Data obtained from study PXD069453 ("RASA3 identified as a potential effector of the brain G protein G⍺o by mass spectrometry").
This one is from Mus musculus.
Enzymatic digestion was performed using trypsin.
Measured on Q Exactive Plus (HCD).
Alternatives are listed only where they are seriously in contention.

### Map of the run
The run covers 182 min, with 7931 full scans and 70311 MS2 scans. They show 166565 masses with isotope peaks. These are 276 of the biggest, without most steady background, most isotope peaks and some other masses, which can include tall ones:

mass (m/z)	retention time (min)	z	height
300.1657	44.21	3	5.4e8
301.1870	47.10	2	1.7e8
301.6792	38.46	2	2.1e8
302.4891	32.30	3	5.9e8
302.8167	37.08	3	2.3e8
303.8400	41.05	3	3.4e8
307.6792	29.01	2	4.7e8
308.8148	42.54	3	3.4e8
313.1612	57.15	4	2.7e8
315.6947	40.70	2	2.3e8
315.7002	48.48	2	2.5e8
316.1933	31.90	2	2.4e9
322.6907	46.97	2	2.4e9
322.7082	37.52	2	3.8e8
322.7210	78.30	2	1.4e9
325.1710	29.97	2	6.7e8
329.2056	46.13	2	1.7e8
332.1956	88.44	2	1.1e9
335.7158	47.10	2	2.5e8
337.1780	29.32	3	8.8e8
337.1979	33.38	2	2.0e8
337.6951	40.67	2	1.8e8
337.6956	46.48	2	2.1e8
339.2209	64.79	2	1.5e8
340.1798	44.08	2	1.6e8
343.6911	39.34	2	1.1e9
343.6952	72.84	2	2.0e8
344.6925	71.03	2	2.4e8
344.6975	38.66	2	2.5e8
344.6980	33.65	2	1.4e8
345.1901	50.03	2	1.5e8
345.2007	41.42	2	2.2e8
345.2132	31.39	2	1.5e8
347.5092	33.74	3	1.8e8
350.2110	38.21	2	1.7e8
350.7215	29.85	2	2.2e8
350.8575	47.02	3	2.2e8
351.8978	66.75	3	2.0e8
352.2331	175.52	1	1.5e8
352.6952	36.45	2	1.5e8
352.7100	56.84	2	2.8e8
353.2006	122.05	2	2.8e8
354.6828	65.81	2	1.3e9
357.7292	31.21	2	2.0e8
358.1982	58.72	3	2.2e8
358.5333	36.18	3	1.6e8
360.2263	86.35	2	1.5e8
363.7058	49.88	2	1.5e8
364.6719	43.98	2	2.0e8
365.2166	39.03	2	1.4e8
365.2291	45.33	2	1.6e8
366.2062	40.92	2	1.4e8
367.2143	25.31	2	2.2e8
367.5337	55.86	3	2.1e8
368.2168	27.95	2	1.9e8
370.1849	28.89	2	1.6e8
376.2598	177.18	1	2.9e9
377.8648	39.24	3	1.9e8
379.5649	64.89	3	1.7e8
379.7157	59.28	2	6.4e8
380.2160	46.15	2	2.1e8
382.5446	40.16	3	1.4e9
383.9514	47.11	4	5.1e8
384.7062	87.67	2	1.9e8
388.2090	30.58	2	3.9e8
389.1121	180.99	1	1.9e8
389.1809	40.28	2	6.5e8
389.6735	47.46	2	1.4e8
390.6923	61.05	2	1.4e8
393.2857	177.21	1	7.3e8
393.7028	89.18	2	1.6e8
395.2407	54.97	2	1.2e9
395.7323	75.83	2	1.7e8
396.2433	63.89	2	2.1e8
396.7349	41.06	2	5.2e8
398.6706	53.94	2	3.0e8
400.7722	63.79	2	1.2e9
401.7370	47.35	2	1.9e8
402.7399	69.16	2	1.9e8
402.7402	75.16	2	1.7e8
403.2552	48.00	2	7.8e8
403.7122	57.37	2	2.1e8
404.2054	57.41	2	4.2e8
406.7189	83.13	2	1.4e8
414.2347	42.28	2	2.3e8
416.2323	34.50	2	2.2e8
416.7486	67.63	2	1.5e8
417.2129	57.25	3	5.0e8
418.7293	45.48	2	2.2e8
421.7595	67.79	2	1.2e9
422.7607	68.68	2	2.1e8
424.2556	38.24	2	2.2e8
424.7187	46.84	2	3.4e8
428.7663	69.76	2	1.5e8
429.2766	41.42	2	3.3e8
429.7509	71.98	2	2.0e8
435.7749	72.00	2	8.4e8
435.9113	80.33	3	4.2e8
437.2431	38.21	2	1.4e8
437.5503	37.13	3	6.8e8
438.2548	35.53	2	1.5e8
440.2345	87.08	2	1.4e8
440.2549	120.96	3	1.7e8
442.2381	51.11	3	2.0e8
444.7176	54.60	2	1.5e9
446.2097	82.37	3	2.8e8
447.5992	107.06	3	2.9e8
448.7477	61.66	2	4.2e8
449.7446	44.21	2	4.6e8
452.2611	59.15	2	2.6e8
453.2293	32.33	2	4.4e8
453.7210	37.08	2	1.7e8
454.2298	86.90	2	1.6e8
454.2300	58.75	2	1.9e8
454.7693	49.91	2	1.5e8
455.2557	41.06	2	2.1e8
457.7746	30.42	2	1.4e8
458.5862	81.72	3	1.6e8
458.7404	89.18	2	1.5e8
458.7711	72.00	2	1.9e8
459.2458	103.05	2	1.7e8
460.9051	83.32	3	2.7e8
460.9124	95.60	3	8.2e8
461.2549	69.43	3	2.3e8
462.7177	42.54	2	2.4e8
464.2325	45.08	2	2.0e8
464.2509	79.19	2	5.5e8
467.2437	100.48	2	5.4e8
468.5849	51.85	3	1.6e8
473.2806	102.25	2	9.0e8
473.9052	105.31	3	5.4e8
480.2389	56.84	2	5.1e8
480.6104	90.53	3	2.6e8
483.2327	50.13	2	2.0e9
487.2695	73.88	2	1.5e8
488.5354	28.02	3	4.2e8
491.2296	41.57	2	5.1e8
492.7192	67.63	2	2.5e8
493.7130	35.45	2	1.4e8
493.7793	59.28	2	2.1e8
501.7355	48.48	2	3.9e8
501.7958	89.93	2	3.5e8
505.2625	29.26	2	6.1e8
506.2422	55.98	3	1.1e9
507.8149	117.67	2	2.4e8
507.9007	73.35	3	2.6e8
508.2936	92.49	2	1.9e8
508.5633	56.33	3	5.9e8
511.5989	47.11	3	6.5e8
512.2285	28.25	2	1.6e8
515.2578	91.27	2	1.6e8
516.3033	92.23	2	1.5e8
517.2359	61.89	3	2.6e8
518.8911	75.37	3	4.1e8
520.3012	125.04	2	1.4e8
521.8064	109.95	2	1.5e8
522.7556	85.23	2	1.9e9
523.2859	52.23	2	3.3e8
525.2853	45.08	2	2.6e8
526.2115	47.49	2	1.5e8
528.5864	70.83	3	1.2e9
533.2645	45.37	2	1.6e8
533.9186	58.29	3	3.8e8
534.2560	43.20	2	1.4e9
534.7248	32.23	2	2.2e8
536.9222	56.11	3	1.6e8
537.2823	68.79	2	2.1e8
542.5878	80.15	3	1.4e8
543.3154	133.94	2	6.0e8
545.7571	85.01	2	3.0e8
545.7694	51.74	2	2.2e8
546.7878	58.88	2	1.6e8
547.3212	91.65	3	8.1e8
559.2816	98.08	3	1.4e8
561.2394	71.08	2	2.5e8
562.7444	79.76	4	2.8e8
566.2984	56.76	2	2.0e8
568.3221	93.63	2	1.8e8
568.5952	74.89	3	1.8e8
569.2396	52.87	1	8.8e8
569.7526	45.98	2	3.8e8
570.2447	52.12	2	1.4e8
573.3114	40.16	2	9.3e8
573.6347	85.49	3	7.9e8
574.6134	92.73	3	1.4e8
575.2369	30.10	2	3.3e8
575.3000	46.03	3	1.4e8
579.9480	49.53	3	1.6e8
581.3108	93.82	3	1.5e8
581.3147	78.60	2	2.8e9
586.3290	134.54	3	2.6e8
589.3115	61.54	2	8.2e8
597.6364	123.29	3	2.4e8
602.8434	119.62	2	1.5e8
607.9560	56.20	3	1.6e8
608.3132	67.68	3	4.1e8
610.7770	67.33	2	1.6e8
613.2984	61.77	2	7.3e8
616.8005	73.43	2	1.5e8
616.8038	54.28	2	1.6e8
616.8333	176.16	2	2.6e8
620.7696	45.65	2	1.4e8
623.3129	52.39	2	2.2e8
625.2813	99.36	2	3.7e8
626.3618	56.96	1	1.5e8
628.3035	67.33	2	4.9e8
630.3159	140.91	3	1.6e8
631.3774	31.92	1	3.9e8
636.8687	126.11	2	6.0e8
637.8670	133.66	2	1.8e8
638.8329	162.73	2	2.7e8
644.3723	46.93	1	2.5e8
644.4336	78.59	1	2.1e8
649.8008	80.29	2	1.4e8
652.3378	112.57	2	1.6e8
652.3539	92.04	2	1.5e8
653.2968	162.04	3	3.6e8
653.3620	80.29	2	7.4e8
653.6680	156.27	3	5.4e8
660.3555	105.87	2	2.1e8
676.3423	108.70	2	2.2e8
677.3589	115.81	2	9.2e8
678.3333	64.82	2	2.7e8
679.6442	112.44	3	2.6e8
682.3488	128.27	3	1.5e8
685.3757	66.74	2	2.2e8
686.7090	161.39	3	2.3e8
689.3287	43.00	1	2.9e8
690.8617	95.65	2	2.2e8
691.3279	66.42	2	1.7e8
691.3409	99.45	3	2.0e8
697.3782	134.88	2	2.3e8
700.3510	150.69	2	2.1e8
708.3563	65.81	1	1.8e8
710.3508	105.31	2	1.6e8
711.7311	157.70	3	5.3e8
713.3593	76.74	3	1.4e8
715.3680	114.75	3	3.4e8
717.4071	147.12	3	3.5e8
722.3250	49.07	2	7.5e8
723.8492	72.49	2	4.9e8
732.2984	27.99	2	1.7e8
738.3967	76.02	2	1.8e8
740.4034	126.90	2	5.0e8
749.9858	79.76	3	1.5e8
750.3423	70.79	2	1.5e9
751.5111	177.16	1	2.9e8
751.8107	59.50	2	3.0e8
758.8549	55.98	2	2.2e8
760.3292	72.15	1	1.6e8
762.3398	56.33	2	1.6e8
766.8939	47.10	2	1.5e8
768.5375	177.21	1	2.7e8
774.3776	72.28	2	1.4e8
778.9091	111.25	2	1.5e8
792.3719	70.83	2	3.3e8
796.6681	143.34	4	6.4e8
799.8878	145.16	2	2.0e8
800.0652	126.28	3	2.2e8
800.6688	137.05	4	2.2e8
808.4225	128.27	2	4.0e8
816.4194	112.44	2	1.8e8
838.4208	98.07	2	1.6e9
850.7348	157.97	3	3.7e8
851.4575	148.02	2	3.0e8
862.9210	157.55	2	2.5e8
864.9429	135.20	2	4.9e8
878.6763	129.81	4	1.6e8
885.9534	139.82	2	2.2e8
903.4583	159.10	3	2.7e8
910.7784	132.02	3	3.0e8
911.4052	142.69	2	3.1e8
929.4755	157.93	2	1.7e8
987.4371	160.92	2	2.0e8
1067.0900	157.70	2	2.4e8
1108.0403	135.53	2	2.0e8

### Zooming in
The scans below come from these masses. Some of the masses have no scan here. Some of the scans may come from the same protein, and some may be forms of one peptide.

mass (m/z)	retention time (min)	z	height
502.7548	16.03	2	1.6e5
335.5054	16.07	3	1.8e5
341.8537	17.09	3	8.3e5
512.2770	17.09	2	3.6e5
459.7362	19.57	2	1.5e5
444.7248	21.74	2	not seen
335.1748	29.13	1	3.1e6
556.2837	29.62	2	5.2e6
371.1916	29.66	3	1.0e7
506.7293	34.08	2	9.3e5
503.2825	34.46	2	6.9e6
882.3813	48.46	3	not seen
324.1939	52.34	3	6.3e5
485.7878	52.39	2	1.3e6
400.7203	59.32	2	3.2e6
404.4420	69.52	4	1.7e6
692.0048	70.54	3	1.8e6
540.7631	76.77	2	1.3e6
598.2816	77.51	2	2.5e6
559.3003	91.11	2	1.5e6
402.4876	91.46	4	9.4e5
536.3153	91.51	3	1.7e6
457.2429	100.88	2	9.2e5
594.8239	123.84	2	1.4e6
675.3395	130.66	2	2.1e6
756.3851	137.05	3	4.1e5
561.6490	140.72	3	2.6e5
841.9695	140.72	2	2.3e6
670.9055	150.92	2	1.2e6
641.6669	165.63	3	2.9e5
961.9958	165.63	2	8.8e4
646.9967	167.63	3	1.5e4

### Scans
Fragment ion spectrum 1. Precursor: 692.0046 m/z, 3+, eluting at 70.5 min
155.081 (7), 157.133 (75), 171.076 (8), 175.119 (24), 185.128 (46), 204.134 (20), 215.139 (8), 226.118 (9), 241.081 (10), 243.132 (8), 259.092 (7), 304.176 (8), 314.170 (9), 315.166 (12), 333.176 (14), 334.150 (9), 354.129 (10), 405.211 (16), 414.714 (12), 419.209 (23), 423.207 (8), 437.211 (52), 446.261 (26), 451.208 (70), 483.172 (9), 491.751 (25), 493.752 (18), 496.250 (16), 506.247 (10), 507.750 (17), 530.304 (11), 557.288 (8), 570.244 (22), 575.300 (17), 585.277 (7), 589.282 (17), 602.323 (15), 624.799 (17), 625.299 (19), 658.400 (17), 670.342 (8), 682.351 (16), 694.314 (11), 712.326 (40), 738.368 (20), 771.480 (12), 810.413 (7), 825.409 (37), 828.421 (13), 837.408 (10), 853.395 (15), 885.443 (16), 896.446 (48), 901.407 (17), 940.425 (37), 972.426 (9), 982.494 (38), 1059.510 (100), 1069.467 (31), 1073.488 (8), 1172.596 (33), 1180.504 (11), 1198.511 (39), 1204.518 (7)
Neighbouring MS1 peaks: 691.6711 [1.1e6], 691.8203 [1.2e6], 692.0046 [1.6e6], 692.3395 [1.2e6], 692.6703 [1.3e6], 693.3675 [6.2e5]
Putative IDs: no confident match

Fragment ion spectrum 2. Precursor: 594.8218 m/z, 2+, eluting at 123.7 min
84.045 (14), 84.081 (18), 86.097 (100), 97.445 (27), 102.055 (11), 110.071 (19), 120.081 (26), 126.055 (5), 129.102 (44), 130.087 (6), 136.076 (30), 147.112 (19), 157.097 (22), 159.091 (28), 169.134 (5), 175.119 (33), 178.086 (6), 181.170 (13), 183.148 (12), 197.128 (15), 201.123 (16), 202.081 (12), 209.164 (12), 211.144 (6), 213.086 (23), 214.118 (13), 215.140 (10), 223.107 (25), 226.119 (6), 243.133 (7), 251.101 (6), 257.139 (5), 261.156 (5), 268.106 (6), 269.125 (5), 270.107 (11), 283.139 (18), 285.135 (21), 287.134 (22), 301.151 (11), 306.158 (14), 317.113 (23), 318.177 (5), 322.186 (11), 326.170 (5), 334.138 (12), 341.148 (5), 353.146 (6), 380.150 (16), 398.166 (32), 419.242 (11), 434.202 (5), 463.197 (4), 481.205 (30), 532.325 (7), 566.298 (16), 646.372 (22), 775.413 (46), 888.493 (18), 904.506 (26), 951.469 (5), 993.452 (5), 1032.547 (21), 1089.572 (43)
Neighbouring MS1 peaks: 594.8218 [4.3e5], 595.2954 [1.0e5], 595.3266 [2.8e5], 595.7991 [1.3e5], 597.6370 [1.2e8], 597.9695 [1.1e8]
Putative IDs: {"VGGSIENLLMR": 0.99}
Peak identities: immonium E-18 84.045, immonium L/I 86.097, immonium E 102.055, a2 129.102, b2 157.097, y1 175.119, internal GGS 202.081, b3 214.118, b4-18 283.139, b4 301.151, y2 306.158, y3 419.242, y4 532.325, y5 646.372, y6 775.413, y7 888.493, y9 1032.547, y10 1089.572

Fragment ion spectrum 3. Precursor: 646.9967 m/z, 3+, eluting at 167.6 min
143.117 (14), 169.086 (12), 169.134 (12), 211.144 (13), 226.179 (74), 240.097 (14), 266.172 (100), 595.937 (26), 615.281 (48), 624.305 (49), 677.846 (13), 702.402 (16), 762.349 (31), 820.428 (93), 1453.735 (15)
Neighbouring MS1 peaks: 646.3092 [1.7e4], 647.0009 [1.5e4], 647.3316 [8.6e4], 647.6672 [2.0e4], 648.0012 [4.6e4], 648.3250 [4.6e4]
Putative IDs: {"[Delta:H(2)C(2)]-LAM[Oxidation]QEFMILPVGASSFR": 0.40, "anything else": 0.60}
Peak identities: b2 211.144, b5 615.281, y6 624.305, b6 762.349, y8 820.428, y13 1453.735

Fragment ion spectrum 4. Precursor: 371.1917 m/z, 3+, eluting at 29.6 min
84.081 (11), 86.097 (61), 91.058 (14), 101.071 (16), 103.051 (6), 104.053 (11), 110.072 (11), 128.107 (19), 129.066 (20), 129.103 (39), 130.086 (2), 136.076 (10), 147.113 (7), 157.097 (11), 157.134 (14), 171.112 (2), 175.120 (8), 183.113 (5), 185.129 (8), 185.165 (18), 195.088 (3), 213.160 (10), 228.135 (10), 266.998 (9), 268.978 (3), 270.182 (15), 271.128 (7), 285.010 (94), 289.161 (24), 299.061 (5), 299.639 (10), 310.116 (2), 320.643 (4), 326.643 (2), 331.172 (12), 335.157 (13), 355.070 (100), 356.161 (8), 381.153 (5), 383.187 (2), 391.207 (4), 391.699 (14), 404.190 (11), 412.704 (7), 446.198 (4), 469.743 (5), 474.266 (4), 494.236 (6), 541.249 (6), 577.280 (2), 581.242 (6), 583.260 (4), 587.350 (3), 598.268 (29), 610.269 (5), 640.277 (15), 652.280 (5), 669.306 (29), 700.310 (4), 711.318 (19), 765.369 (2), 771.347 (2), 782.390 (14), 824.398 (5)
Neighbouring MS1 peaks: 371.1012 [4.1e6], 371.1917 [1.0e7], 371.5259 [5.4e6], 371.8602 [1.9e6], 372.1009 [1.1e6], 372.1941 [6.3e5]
Putative IDs: {"LLWTGHDNR": 0.99}
Peak identities: immonium L/I 86.097, immonium H 110.072, y1 175.120, y4^2 271.128, y2 289.161, y5^2 299.639, internal GHD 310.116, y3 404.190, y4 541.249, y5-17 581.242, y5 598.268

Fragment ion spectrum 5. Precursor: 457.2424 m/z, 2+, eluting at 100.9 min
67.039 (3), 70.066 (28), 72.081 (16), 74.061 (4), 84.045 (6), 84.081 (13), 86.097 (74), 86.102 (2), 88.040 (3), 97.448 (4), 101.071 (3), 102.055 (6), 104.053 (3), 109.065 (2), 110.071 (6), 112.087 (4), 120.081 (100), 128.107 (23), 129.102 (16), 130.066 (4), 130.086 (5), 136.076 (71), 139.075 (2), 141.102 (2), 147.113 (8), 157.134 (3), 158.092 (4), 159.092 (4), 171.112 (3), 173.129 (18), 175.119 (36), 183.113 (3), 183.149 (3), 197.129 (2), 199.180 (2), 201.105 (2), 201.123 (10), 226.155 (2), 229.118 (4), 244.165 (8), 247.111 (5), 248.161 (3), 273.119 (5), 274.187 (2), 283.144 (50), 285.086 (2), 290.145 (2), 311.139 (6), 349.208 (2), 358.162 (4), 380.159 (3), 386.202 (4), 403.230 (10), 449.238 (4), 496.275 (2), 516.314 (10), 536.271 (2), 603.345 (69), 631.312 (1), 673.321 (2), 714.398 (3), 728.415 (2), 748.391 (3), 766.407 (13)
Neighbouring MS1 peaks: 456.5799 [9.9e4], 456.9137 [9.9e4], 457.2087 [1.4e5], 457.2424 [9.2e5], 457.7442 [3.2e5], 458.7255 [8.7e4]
Putative IDs: {"FYSLLDR": 0.99}
Peak identities: immonium L/I 86.097, immonium D 88.040, immonium R-17 112.087, immonium F 120.081, immonium Y 136.076, y1-17 158.092, internal SL-28 173.129, y1 175.119, internal SL-18 183.113, internal SL 201.123, internal LD 229.118, y2-17 273.119, a2 283.144, y2 290.145, b2 311.139, b3-18 380.159, y3-17 386.202, y3 403.230, y4 516.314, y5 603.345, y6-18 748.391, y6 766.407

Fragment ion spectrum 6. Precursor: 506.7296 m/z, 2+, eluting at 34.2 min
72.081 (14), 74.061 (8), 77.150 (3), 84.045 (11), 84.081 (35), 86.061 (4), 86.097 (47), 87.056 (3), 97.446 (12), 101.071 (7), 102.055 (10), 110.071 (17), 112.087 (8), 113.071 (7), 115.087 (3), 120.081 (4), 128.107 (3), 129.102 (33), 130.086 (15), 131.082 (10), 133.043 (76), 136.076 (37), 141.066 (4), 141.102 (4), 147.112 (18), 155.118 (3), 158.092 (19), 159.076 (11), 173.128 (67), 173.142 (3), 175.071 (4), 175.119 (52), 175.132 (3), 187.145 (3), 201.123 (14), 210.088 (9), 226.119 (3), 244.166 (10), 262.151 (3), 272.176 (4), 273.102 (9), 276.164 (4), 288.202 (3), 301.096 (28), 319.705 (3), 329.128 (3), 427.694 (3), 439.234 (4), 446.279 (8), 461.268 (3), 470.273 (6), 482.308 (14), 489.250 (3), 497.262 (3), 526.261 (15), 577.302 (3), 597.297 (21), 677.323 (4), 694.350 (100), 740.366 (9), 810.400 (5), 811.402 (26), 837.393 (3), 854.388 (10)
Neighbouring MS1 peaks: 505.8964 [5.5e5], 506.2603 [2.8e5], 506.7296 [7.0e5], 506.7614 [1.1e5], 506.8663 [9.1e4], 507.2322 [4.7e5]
Putative IDs: {"GTC[Carbamidomethyl]PASYTR": 0.99}
Peak identities: immonium T 74.061, immonium R-17 112.087, a2 131.082, immonium C(cam) 133.043, immonium Y 136.076, b2-18 141.066, y1-17 158.092, b2 159.076, y1 175.119, y2 276.164, b3-18 301.096, internal C[Carbamidomethyl]PA 329.128, y7^2 427.694, y3 439.234, y4 526.261, y5 597.297, y6-17 677.323, y6 694.350, y7 854.388

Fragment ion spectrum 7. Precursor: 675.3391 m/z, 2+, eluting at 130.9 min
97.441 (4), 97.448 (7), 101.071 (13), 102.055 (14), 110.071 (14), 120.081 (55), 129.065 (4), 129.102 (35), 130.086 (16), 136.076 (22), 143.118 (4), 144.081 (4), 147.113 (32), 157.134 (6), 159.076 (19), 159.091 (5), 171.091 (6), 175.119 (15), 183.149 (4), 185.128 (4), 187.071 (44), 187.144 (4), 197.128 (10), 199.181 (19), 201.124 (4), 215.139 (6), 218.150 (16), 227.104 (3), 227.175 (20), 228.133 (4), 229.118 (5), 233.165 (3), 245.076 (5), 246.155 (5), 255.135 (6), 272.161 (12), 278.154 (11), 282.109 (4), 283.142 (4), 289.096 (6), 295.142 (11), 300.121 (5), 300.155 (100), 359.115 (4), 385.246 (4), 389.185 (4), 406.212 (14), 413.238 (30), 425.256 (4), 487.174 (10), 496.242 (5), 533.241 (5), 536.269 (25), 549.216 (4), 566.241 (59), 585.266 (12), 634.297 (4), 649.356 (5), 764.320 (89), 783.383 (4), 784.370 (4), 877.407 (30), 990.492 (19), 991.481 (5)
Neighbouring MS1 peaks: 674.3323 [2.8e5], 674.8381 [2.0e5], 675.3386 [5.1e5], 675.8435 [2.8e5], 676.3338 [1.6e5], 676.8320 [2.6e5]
Putative IDs: no confident match

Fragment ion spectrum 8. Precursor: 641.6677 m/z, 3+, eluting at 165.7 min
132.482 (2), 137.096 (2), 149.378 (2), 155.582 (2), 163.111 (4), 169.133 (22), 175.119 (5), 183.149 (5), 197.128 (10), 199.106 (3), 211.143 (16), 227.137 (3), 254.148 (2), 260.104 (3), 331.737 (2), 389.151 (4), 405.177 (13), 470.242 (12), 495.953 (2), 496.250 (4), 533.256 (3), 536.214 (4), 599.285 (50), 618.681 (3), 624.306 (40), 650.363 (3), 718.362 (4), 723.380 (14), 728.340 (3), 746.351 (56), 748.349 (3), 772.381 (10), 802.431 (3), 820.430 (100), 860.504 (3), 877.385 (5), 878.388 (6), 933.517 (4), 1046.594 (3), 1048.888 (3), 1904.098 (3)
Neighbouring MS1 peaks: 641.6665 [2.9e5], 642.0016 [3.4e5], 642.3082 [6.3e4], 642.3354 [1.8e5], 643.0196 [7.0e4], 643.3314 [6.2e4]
Putative IDs: {"[Delta:H(2)C(2)]-LAMQEFMILPVGASSFR": 0.90}
Peak identities: internal PV-28 169.133, y1 175.119, a2 183.149, internal PV 197.128, b2 211.143, internal PVG 254.148, internal MQ 260.104, internal MQE 389.151, internal QEF 405.177, b4 470.242, y4 496.250, internal MQEF 536.214, b5 599.285, y6 624.306, y13-18^2 718.362, y7 723.380, b6-18 728.340, b6 746.351, y8 820.430, b7 877.385, b7 M+1 878.388, y9 933.517, y10 1046.594

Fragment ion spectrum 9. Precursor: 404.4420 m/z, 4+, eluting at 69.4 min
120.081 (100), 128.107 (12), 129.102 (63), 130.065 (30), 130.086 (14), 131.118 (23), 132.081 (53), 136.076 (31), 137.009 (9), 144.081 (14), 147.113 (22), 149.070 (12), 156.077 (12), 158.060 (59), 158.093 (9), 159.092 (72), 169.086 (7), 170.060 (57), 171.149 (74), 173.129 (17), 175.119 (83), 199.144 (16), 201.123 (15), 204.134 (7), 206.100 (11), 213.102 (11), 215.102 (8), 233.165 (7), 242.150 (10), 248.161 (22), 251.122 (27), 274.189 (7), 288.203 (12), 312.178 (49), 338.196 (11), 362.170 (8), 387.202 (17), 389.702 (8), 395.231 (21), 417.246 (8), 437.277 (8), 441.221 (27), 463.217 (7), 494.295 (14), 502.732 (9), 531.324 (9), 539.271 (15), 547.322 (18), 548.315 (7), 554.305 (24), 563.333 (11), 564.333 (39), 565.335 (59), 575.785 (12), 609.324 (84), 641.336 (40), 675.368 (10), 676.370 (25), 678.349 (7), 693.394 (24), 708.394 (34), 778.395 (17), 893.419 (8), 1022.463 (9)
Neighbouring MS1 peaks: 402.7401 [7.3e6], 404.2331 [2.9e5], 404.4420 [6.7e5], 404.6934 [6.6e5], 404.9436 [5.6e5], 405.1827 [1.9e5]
Putative IDs: {"WMFKEDHSLEHR": 0.99}
Peak identities: immonium F 120.081, y1-17 158.093, immonium W 159.092, y1 175.119, y2 312.178, y6^2 389.702, y3 441.221, y8-18^2 502.732, y4 554.305, y9^2 575.785, y5 641.336, y6 778.395, y7 893.419, y8 1022.463

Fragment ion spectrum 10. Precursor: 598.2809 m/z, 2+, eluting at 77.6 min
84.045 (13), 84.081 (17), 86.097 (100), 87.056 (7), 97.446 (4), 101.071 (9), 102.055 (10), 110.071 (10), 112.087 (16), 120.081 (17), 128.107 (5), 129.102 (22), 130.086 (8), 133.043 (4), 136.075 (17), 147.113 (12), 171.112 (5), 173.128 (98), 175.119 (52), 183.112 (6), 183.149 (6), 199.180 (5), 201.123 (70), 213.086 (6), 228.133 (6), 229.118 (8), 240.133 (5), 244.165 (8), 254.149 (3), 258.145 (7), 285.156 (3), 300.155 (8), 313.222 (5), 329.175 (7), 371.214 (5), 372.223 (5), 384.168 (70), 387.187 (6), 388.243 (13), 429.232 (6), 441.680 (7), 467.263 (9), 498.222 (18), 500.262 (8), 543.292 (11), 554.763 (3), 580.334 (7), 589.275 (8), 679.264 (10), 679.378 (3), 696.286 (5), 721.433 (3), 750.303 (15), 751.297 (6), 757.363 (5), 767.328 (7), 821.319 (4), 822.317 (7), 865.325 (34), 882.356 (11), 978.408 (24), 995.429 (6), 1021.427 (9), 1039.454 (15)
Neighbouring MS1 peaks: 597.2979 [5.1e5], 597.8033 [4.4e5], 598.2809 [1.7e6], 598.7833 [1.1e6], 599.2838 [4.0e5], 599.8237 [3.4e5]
Putative IDs: not identified

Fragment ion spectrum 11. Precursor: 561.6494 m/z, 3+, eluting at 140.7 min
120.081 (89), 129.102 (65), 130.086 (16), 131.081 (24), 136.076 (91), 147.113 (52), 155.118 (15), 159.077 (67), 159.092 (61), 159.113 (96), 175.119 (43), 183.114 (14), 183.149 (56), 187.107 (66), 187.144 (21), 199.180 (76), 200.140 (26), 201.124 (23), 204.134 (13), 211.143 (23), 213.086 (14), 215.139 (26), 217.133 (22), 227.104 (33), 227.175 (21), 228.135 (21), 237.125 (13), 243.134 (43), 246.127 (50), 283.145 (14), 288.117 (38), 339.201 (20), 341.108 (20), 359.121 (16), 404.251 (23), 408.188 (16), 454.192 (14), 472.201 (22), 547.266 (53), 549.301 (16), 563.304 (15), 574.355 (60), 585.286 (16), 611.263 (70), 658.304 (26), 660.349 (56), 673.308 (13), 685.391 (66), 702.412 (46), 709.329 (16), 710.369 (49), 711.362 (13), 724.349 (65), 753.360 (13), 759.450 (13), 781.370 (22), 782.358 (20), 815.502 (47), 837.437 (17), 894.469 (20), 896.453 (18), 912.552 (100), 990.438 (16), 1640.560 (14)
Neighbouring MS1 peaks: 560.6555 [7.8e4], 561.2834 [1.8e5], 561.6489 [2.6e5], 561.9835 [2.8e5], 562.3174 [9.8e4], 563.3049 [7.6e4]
Putative IDs: {"SVLEGGDIPLQGLSGLK": 0.99}
Peak identities: y1-18 129.102, y1-17 130.086, y1 147.113, y3^2 159.113, b2 187.107, internal PLQ 339.201, internal EGGD 359.121, y4 404.251, y6 574.355, b7 658.304, y7-17 685.391, y7 702.412, y8 815.502, y9 912.552

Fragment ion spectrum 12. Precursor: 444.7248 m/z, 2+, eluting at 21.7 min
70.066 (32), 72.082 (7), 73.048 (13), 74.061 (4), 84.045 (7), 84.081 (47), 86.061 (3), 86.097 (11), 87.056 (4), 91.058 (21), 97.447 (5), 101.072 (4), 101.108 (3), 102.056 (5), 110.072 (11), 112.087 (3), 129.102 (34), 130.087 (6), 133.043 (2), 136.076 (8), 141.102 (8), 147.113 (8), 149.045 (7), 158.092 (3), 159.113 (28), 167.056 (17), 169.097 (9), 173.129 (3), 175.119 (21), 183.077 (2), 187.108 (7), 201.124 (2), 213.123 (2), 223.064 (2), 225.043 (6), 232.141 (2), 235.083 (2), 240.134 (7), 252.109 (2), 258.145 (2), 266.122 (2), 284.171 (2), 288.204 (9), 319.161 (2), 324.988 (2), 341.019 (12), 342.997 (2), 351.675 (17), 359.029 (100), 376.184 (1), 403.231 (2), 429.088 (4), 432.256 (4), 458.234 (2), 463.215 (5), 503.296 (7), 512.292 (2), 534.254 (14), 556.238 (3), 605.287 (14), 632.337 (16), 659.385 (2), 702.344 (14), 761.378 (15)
Putative IDs: {"SVPAASGGDK": 0.99}
Peak identities: immonium P 70.066, immonium V 72.082, immonium K-17 84.081, immonium K 101.108, y1-18 129.102, y1-17 130.087, y1 147.113, a2 159.113, b2-18 169.097, b2 187.108, internal PAA 240.134, y3 319.161, y8^2 351.675, y4 376.184, y5 463.215, y6 534.254, y7 605.287, y8 702.344

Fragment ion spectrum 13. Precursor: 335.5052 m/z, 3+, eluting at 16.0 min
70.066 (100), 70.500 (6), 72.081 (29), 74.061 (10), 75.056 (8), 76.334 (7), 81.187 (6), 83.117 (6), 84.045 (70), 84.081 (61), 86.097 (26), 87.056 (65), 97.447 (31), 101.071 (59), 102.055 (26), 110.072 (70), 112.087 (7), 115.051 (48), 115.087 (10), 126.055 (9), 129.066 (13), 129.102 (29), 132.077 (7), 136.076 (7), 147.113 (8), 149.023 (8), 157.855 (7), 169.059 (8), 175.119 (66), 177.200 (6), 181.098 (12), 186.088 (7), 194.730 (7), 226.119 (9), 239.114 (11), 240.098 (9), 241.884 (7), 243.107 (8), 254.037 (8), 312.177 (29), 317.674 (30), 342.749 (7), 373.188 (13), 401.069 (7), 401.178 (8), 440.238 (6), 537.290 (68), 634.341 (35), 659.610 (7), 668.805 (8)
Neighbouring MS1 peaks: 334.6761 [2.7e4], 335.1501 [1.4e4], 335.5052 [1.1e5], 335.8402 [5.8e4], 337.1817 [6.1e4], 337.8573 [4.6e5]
Putative IDs: {"GGQQPPQHR": 0.99}
Peak identities: immonium P 70.066, immonium Q-17 84.045, a2 87.056, immonium Q 101.071, immonium H 110.072, immonium R-17 112.087, b2 115.051, y1 175.119, internal GQ 186.088, internal QP 226.119, b3 243.107, y2 312.177, y5^2 317.674, y6-17^2 373.188, y3 440.238, y4 537.290, y5 634.341

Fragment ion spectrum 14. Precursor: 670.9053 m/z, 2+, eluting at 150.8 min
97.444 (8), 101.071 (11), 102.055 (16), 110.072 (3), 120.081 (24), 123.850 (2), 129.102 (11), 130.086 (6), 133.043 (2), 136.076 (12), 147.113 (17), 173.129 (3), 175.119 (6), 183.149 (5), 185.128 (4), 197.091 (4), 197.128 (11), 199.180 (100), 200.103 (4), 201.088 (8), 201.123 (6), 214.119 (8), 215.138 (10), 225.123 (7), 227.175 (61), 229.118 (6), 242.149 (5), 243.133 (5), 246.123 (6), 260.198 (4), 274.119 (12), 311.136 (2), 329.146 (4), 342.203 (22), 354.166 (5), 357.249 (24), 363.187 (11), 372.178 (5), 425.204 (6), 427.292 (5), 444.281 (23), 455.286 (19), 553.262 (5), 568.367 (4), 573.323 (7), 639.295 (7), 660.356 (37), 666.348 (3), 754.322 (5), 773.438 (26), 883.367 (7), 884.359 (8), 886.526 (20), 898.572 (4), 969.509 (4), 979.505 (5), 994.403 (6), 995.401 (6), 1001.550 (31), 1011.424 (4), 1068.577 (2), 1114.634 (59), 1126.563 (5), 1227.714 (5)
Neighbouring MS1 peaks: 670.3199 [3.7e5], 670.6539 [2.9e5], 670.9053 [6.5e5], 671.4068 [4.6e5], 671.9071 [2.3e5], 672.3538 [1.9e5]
Putative IDs: {"IILDLISESPIK": 0.99}
Peak identities: immonium E 102.055, y1-18 129.102, y1-17 130.086, y1 147.113, internal IS-28 173.129, a2 199.180, internal IS 201.123, b2 227.175, internal LD 229.118, y2 260.198, internal ILD 342.203, y3 357.249, a4 427.292, y4 444.281, b4 455.286, b5 568.367, y5 573.323, y6 660.356, y7 773.438, y8 886.526, y9 1001.550, y10 1114.634, y11 1227.714

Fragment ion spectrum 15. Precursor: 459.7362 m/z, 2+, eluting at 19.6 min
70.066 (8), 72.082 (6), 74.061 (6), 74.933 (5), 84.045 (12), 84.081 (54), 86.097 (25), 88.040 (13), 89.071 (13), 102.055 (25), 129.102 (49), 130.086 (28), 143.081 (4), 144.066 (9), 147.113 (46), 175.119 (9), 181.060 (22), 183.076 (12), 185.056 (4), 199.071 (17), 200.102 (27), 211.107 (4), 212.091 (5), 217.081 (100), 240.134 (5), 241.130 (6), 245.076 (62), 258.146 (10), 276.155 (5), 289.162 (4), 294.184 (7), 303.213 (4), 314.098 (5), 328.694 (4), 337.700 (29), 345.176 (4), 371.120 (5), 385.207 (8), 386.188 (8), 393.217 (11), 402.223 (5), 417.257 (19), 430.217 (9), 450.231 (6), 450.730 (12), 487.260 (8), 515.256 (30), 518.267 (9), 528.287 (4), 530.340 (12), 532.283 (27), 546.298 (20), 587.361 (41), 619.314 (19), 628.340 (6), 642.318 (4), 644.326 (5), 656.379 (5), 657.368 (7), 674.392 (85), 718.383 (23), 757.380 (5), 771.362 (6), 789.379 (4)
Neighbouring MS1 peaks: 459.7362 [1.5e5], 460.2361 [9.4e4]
Putative IDs: {"DESGLNRK": 0.99}
Peak identities: immonium E-18 84.045, immonium K-17 84.081, immonium L/I 86.097, a1 88.040, immonium E 102.055, y1-18 129.102, y1-17 130.086, y1 147.113, a2 217.081, internal SGL-18 240.134, b2 245.076, internal SGL 258.146, y5^2 294.184, y2 303.213, b3-18 314.098, y6-18^2 328.694, y6^2 337.700, b4-18 371.120, y7-18^2 393.217, y7^2 402.223, y3 417.257, precursor-18^2 450.730, y4 530.340, y5 587.361, y6-18 656.379, y6-17 657.368, y6 674.392

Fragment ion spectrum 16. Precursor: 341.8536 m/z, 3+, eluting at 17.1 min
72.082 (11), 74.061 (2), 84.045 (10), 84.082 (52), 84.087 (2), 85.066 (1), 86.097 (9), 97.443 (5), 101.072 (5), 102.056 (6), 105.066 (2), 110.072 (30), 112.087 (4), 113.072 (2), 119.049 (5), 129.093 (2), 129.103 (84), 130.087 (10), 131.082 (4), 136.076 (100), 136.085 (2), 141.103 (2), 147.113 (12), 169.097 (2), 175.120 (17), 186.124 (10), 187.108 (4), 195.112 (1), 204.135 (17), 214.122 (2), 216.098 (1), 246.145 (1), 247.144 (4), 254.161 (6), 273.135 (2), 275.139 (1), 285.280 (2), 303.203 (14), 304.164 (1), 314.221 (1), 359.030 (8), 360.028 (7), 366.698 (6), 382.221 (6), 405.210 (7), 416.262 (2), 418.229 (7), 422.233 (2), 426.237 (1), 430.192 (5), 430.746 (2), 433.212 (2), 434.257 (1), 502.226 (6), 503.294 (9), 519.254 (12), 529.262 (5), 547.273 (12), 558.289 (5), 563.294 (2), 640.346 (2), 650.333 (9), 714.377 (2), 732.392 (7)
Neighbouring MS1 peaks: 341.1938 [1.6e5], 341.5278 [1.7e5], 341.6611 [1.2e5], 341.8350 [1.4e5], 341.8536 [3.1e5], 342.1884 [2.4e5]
Putative IDs: {"YKGKEDVGK": 0.99}
Peak identities: immonium V 72.082, y1^2 74.061, immonium E-18 84.045, immonium K-17 84.082, immonium E 102.056, y1-18 129.103, y1-17 130.087, immonium Y 136.076, y1 147.113, y2-18 186.124, y2-17 187.108, y2 204.135, b2-17 275.139, y3 303.203, internal KGK 314.221, y7^2 366.698, y4 418.229, y8-17^2 422.233, internal GKED 430.192, y8^2 430.746, y5-18 529.262, y5 547.273, y7-18 714.377, y7 732.392

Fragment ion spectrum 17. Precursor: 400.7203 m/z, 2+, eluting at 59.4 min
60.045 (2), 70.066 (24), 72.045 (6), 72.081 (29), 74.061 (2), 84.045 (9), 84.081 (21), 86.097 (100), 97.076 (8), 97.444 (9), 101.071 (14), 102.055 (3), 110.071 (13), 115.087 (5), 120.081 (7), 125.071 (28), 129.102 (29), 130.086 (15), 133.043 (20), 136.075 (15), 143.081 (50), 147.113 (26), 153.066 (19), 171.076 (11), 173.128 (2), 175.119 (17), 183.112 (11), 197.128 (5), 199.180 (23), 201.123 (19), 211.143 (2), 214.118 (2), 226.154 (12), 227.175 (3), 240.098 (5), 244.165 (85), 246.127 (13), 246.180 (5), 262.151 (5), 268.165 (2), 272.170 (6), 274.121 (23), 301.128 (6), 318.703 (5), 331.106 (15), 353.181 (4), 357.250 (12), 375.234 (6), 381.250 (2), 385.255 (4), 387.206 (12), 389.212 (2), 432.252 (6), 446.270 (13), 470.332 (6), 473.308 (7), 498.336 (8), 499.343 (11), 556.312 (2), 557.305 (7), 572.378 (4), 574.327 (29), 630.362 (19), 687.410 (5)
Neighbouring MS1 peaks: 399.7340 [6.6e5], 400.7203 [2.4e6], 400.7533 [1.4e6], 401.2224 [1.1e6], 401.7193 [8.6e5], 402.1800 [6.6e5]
Putative IDs: unidentified

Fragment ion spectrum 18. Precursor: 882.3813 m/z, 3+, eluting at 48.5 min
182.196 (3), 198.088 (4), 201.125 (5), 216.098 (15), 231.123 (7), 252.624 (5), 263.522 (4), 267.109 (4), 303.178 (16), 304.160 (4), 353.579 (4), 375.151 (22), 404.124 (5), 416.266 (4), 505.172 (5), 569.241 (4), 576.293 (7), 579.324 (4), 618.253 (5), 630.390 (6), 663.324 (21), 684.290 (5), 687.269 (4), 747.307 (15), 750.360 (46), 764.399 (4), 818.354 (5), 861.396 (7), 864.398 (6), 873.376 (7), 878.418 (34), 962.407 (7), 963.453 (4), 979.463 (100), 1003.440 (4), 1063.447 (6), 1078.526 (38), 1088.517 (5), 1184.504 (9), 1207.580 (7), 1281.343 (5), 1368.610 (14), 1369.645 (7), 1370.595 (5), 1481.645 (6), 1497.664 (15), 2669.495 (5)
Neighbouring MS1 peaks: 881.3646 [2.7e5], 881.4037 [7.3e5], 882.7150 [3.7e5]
Putative IDs: {"SQNKC[Carbamidomethyl]ESQTTC[Carbamidomethyl]NEVTQSSC[Carbamidomethyl]IQR": 0.99}
Peak identities: b2-18 198.088, internal VT 201.125, b2 216.098, y2 303.178, internal C[Carbamidomethyl]NE 404.124, y3 416.266, internal C[Carbamidomethyl]ESQ 505.172, y4 576.293, y5 663.324, b6 747.307, y6 750.360, y7-17 861.396, y7 878.418, b8 962.407, y8 979.463, b9 1063.447, y9 1078.526, y10 1207.580, y12 1481.645

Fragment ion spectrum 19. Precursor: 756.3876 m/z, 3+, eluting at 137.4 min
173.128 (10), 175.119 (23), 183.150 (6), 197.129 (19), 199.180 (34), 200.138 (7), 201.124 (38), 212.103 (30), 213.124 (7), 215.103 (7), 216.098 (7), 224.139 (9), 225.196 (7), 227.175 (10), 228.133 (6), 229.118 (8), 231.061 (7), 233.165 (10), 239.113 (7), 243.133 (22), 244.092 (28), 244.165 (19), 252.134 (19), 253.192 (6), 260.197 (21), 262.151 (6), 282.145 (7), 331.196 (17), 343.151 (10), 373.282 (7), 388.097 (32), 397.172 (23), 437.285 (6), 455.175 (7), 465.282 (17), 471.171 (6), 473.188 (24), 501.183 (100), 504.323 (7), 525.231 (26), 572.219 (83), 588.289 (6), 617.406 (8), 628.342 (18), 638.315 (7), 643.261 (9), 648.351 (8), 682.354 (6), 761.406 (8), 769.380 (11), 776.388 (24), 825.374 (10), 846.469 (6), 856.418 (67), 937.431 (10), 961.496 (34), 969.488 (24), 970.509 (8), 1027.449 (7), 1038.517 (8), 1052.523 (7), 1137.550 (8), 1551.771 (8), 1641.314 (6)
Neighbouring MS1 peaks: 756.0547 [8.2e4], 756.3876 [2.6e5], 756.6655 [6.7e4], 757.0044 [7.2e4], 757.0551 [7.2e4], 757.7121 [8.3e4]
Putative IDs: no peptide assigned

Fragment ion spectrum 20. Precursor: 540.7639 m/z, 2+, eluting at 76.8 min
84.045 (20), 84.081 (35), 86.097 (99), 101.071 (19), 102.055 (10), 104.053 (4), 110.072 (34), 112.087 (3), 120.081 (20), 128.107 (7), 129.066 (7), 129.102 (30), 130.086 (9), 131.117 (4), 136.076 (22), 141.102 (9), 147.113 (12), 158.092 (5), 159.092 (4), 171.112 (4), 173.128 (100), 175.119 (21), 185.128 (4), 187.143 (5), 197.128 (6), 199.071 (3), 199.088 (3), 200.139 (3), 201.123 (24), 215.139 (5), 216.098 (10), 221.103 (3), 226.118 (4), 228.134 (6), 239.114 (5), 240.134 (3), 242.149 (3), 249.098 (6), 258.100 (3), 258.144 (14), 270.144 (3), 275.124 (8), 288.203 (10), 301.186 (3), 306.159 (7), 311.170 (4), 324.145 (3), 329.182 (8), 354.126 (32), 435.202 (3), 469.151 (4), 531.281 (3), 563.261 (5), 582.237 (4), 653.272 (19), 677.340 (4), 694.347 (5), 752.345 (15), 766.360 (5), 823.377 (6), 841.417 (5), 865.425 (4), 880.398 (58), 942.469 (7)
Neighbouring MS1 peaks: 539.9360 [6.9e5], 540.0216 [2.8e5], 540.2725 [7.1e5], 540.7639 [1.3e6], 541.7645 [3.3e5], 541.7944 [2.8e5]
Putative IDs: {"TNVDEDFIK": 0.90}
Peak identities: immonium E-18 84.045, immonium K-17 84.081, immonium L/I 86.097, immonium E 102.055, immonium F 120.081, y1-18 129.102, y1-17 130.086, y1 147.113, b2-17 199.071, b2 216.098, y6 766.360, y7 865.425

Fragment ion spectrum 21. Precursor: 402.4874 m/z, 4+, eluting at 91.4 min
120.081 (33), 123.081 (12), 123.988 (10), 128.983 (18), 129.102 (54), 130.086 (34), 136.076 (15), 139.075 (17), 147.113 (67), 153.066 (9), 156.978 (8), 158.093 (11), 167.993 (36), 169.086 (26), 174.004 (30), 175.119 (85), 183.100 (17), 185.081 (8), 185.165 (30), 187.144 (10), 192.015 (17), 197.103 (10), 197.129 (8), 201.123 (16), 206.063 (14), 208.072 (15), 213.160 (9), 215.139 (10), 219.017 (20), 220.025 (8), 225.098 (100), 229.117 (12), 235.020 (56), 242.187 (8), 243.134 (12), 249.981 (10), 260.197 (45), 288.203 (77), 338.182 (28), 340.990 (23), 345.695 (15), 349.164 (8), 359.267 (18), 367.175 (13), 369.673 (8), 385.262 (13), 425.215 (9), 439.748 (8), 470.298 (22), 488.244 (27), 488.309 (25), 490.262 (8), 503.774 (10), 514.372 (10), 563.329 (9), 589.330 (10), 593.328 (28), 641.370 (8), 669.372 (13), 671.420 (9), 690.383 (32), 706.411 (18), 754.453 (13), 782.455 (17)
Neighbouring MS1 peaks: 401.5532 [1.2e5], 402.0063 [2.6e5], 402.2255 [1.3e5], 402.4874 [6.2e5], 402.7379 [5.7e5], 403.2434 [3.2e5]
Putative IDs: {"SHISIRPSQLEVLK": 0.99}
Peak identities: y1-18 129.102, y1-17 130.086, y1 147.113, a2 197.103, b2 225.098, y2-18 242.187, y2 260.197, b3 338.182, y3 359.267, b4 425.215, b8^2 439.748, y4-18 470.298, y4 488.309, b9^2 503.774

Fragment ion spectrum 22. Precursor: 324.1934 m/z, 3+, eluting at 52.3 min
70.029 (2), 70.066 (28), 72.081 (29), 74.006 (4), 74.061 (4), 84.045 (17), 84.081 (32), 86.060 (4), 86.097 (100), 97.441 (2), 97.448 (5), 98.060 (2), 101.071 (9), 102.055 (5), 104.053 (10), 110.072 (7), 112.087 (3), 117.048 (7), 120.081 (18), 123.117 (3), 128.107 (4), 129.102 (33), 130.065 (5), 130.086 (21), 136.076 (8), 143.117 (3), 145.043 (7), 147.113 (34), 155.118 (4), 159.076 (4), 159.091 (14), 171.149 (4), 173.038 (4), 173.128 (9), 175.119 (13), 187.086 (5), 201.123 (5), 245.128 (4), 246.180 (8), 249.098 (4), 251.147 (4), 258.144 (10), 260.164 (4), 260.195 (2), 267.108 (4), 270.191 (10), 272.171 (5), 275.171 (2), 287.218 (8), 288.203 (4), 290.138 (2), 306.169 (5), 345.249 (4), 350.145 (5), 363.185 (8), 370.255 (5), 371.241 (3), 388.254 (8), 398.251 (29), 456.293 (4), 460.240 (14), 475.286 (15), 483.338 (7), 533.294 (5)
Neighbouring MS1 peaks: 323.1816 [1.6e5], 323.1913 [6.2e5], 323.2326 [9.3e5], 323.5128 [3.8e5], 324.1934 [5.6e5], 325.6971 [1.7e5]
Putative IDs: {"RIQLPSEK": 0.98}
Peak identities: immonium P 70.066, y1^2 74.061, immonium E-18 84.045, immonium K-17 84.081, immonium L/I 86.097, immonium Q 101.071, immonium E 102.055, immonium R-17 112.087, y1-18 129.102, y1-17 130.086, y1 147.113, y2-18 258.144, b2 270.191, y3 363.185, a3 370.255, b3 398.251, y4 460.240

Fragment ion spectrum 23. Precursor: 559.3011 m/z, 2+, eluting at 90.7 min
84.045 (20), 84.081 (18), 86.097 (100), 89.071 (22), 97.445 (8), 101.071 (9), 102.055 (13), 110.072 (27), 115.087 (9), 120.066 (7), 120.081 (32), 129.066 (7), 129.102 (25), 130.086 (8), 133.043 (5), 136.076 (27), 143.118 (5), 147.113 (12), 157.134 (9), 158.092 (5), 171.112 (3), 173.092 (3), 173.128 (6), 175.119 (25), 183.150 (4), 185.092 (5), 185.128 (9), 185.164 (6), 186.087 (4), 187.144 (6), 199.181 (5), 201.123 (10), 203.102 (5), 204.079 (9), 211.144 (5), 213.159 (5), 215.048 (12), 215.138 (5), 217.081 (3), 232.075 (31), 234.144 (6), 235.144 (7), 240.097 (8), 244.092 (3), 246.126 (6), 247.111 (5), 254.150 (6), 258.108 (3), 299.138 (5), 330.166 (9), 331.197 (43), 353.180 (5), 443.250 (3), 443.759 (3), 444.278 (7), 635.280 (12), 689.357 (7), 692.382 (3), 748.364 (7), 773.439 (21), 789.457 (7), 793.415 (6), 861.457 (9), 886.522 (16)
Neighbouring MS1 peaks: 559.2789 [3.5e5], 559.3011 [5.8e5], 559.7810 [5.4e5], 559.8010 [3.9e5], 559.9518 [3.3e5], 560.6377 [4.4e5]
Putative IDs: {"AC[Carbamidomethyl]ISEILPSK": 0.99}
Peak identities: immonium E-18 84.045, immonium K-17 84.081, immonium L/I 86.097, immonium E 102.055, y1-18 129.102, y1-17 130.086, immonium C(cam) 133.043, y1 147.113, a2 204.079, b2 232.075, y2 234.144, internal ISE 330.166, y3 331.197, internal ISEI 443.250, y4 444.278, y7 773.439, y8 886.522

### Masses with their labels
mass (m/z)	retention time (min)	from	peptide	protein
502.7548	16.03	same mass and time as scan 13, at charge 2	GGQQPPQHR	Ppp1r9b
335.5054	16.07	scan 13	GGQQPPQHR	Ppp1r9b
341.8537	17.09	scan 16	YKGKEDVGK	Rer1
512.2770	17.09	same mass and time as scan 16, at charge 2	YKGKEDVGK	Rer1
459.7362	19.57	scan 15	DESGLNRK	Septin5 (or a close relative)
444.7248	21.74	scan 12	SVPAASGGDK	Ppp1r9b
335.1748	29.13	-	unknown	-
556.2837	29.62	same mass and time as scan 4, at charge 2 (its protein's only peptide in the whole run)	LLWTGHDNR	Prkx (rests on one peptide)
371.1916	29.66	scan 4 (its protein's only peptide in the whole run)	LLWTGHDNR	Prkx (rests on one peptide)
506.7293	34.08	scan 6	GTC[Carbamidomethyl]PASYTR	Sorbs1
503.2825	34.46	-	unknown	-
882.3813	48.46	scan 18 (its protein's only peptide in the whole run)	SQNKC[Carbamidomethyl]ESQTTC[Carbamidomethyl]NEVTQSSC[Carbamidomethyl]IQR	Ank2 (rests on one peptide)
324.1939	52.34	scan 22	RIQLPSEK	Gabarapl2
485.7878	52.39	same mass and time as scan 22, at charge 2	RIQLPSEK	Gabarapl2
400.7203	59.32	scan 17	unknown	-
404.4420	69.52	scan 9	WMFKEDHSLEHR	Gabarapl2
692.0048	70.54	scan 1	unknown	-
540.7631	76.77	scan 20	TNVDEDFIK	Epg5
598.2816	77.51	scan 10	unknown	-
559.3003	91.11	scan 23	AC[Carbamidomethyl]ISEILPSK	Sorbs1
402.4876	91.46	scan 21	SHISIRPSQLEVLK	Ptpmt1
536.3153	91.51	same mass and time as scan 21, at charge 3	SHISIRPSQLEVLK	Ptpmt1
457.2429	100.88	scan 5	FYSLLDR	Ophn1
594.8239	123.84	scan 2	VGGSIENLLMR	Sorbs1
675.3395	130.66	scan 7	unknown	-
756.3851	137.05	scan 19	unknown	-
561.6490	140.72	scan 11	SVLEGGDIPLQGLSGLK	Sorbs1
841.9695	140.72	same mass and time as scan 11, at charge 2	SVLEGGDIPLQGLSGLK	Sorbs1
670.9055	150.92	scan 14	IILDLISESPIK	Hnrnpk
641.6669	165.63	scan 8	[Delta:H(2)C(2)]-LAMQEFMILPVGASSFR	Eno1
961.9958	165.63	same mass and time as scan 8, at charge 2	[Delta:H(2)C(2)]-LAMQEFMILPVGASSFR	Eno1
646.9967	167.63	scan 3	[Delta:H(2)C(2)]-LAM[Oxidation]QEFMILPVGASSFR (only a guess)	Eno1, if the peptide is right

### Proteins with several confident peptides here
- Scans 2, 6, 11 and 23: 4 peptides of Sorbin and SH3 domain-containing protein 1 (Sorbs1, Q62417). These scans cover residues 451-467, 518-527, 573-583 and 809-817 of its 1290 residues.
- Scans 9 and 22: 2 peptides of Gamma-aminobutyric acid receptor-associated protein-like 2 (Gabarapl2, P60521). These scans cover residues 3-14 and 67-74 of its 117 residues.
- Scans 12 and 13: 2 peptides of Neurabin-2 (Ppp1r9b, Q6R891). These scans cover residues 154-163 and 273-281 of its 817 residues.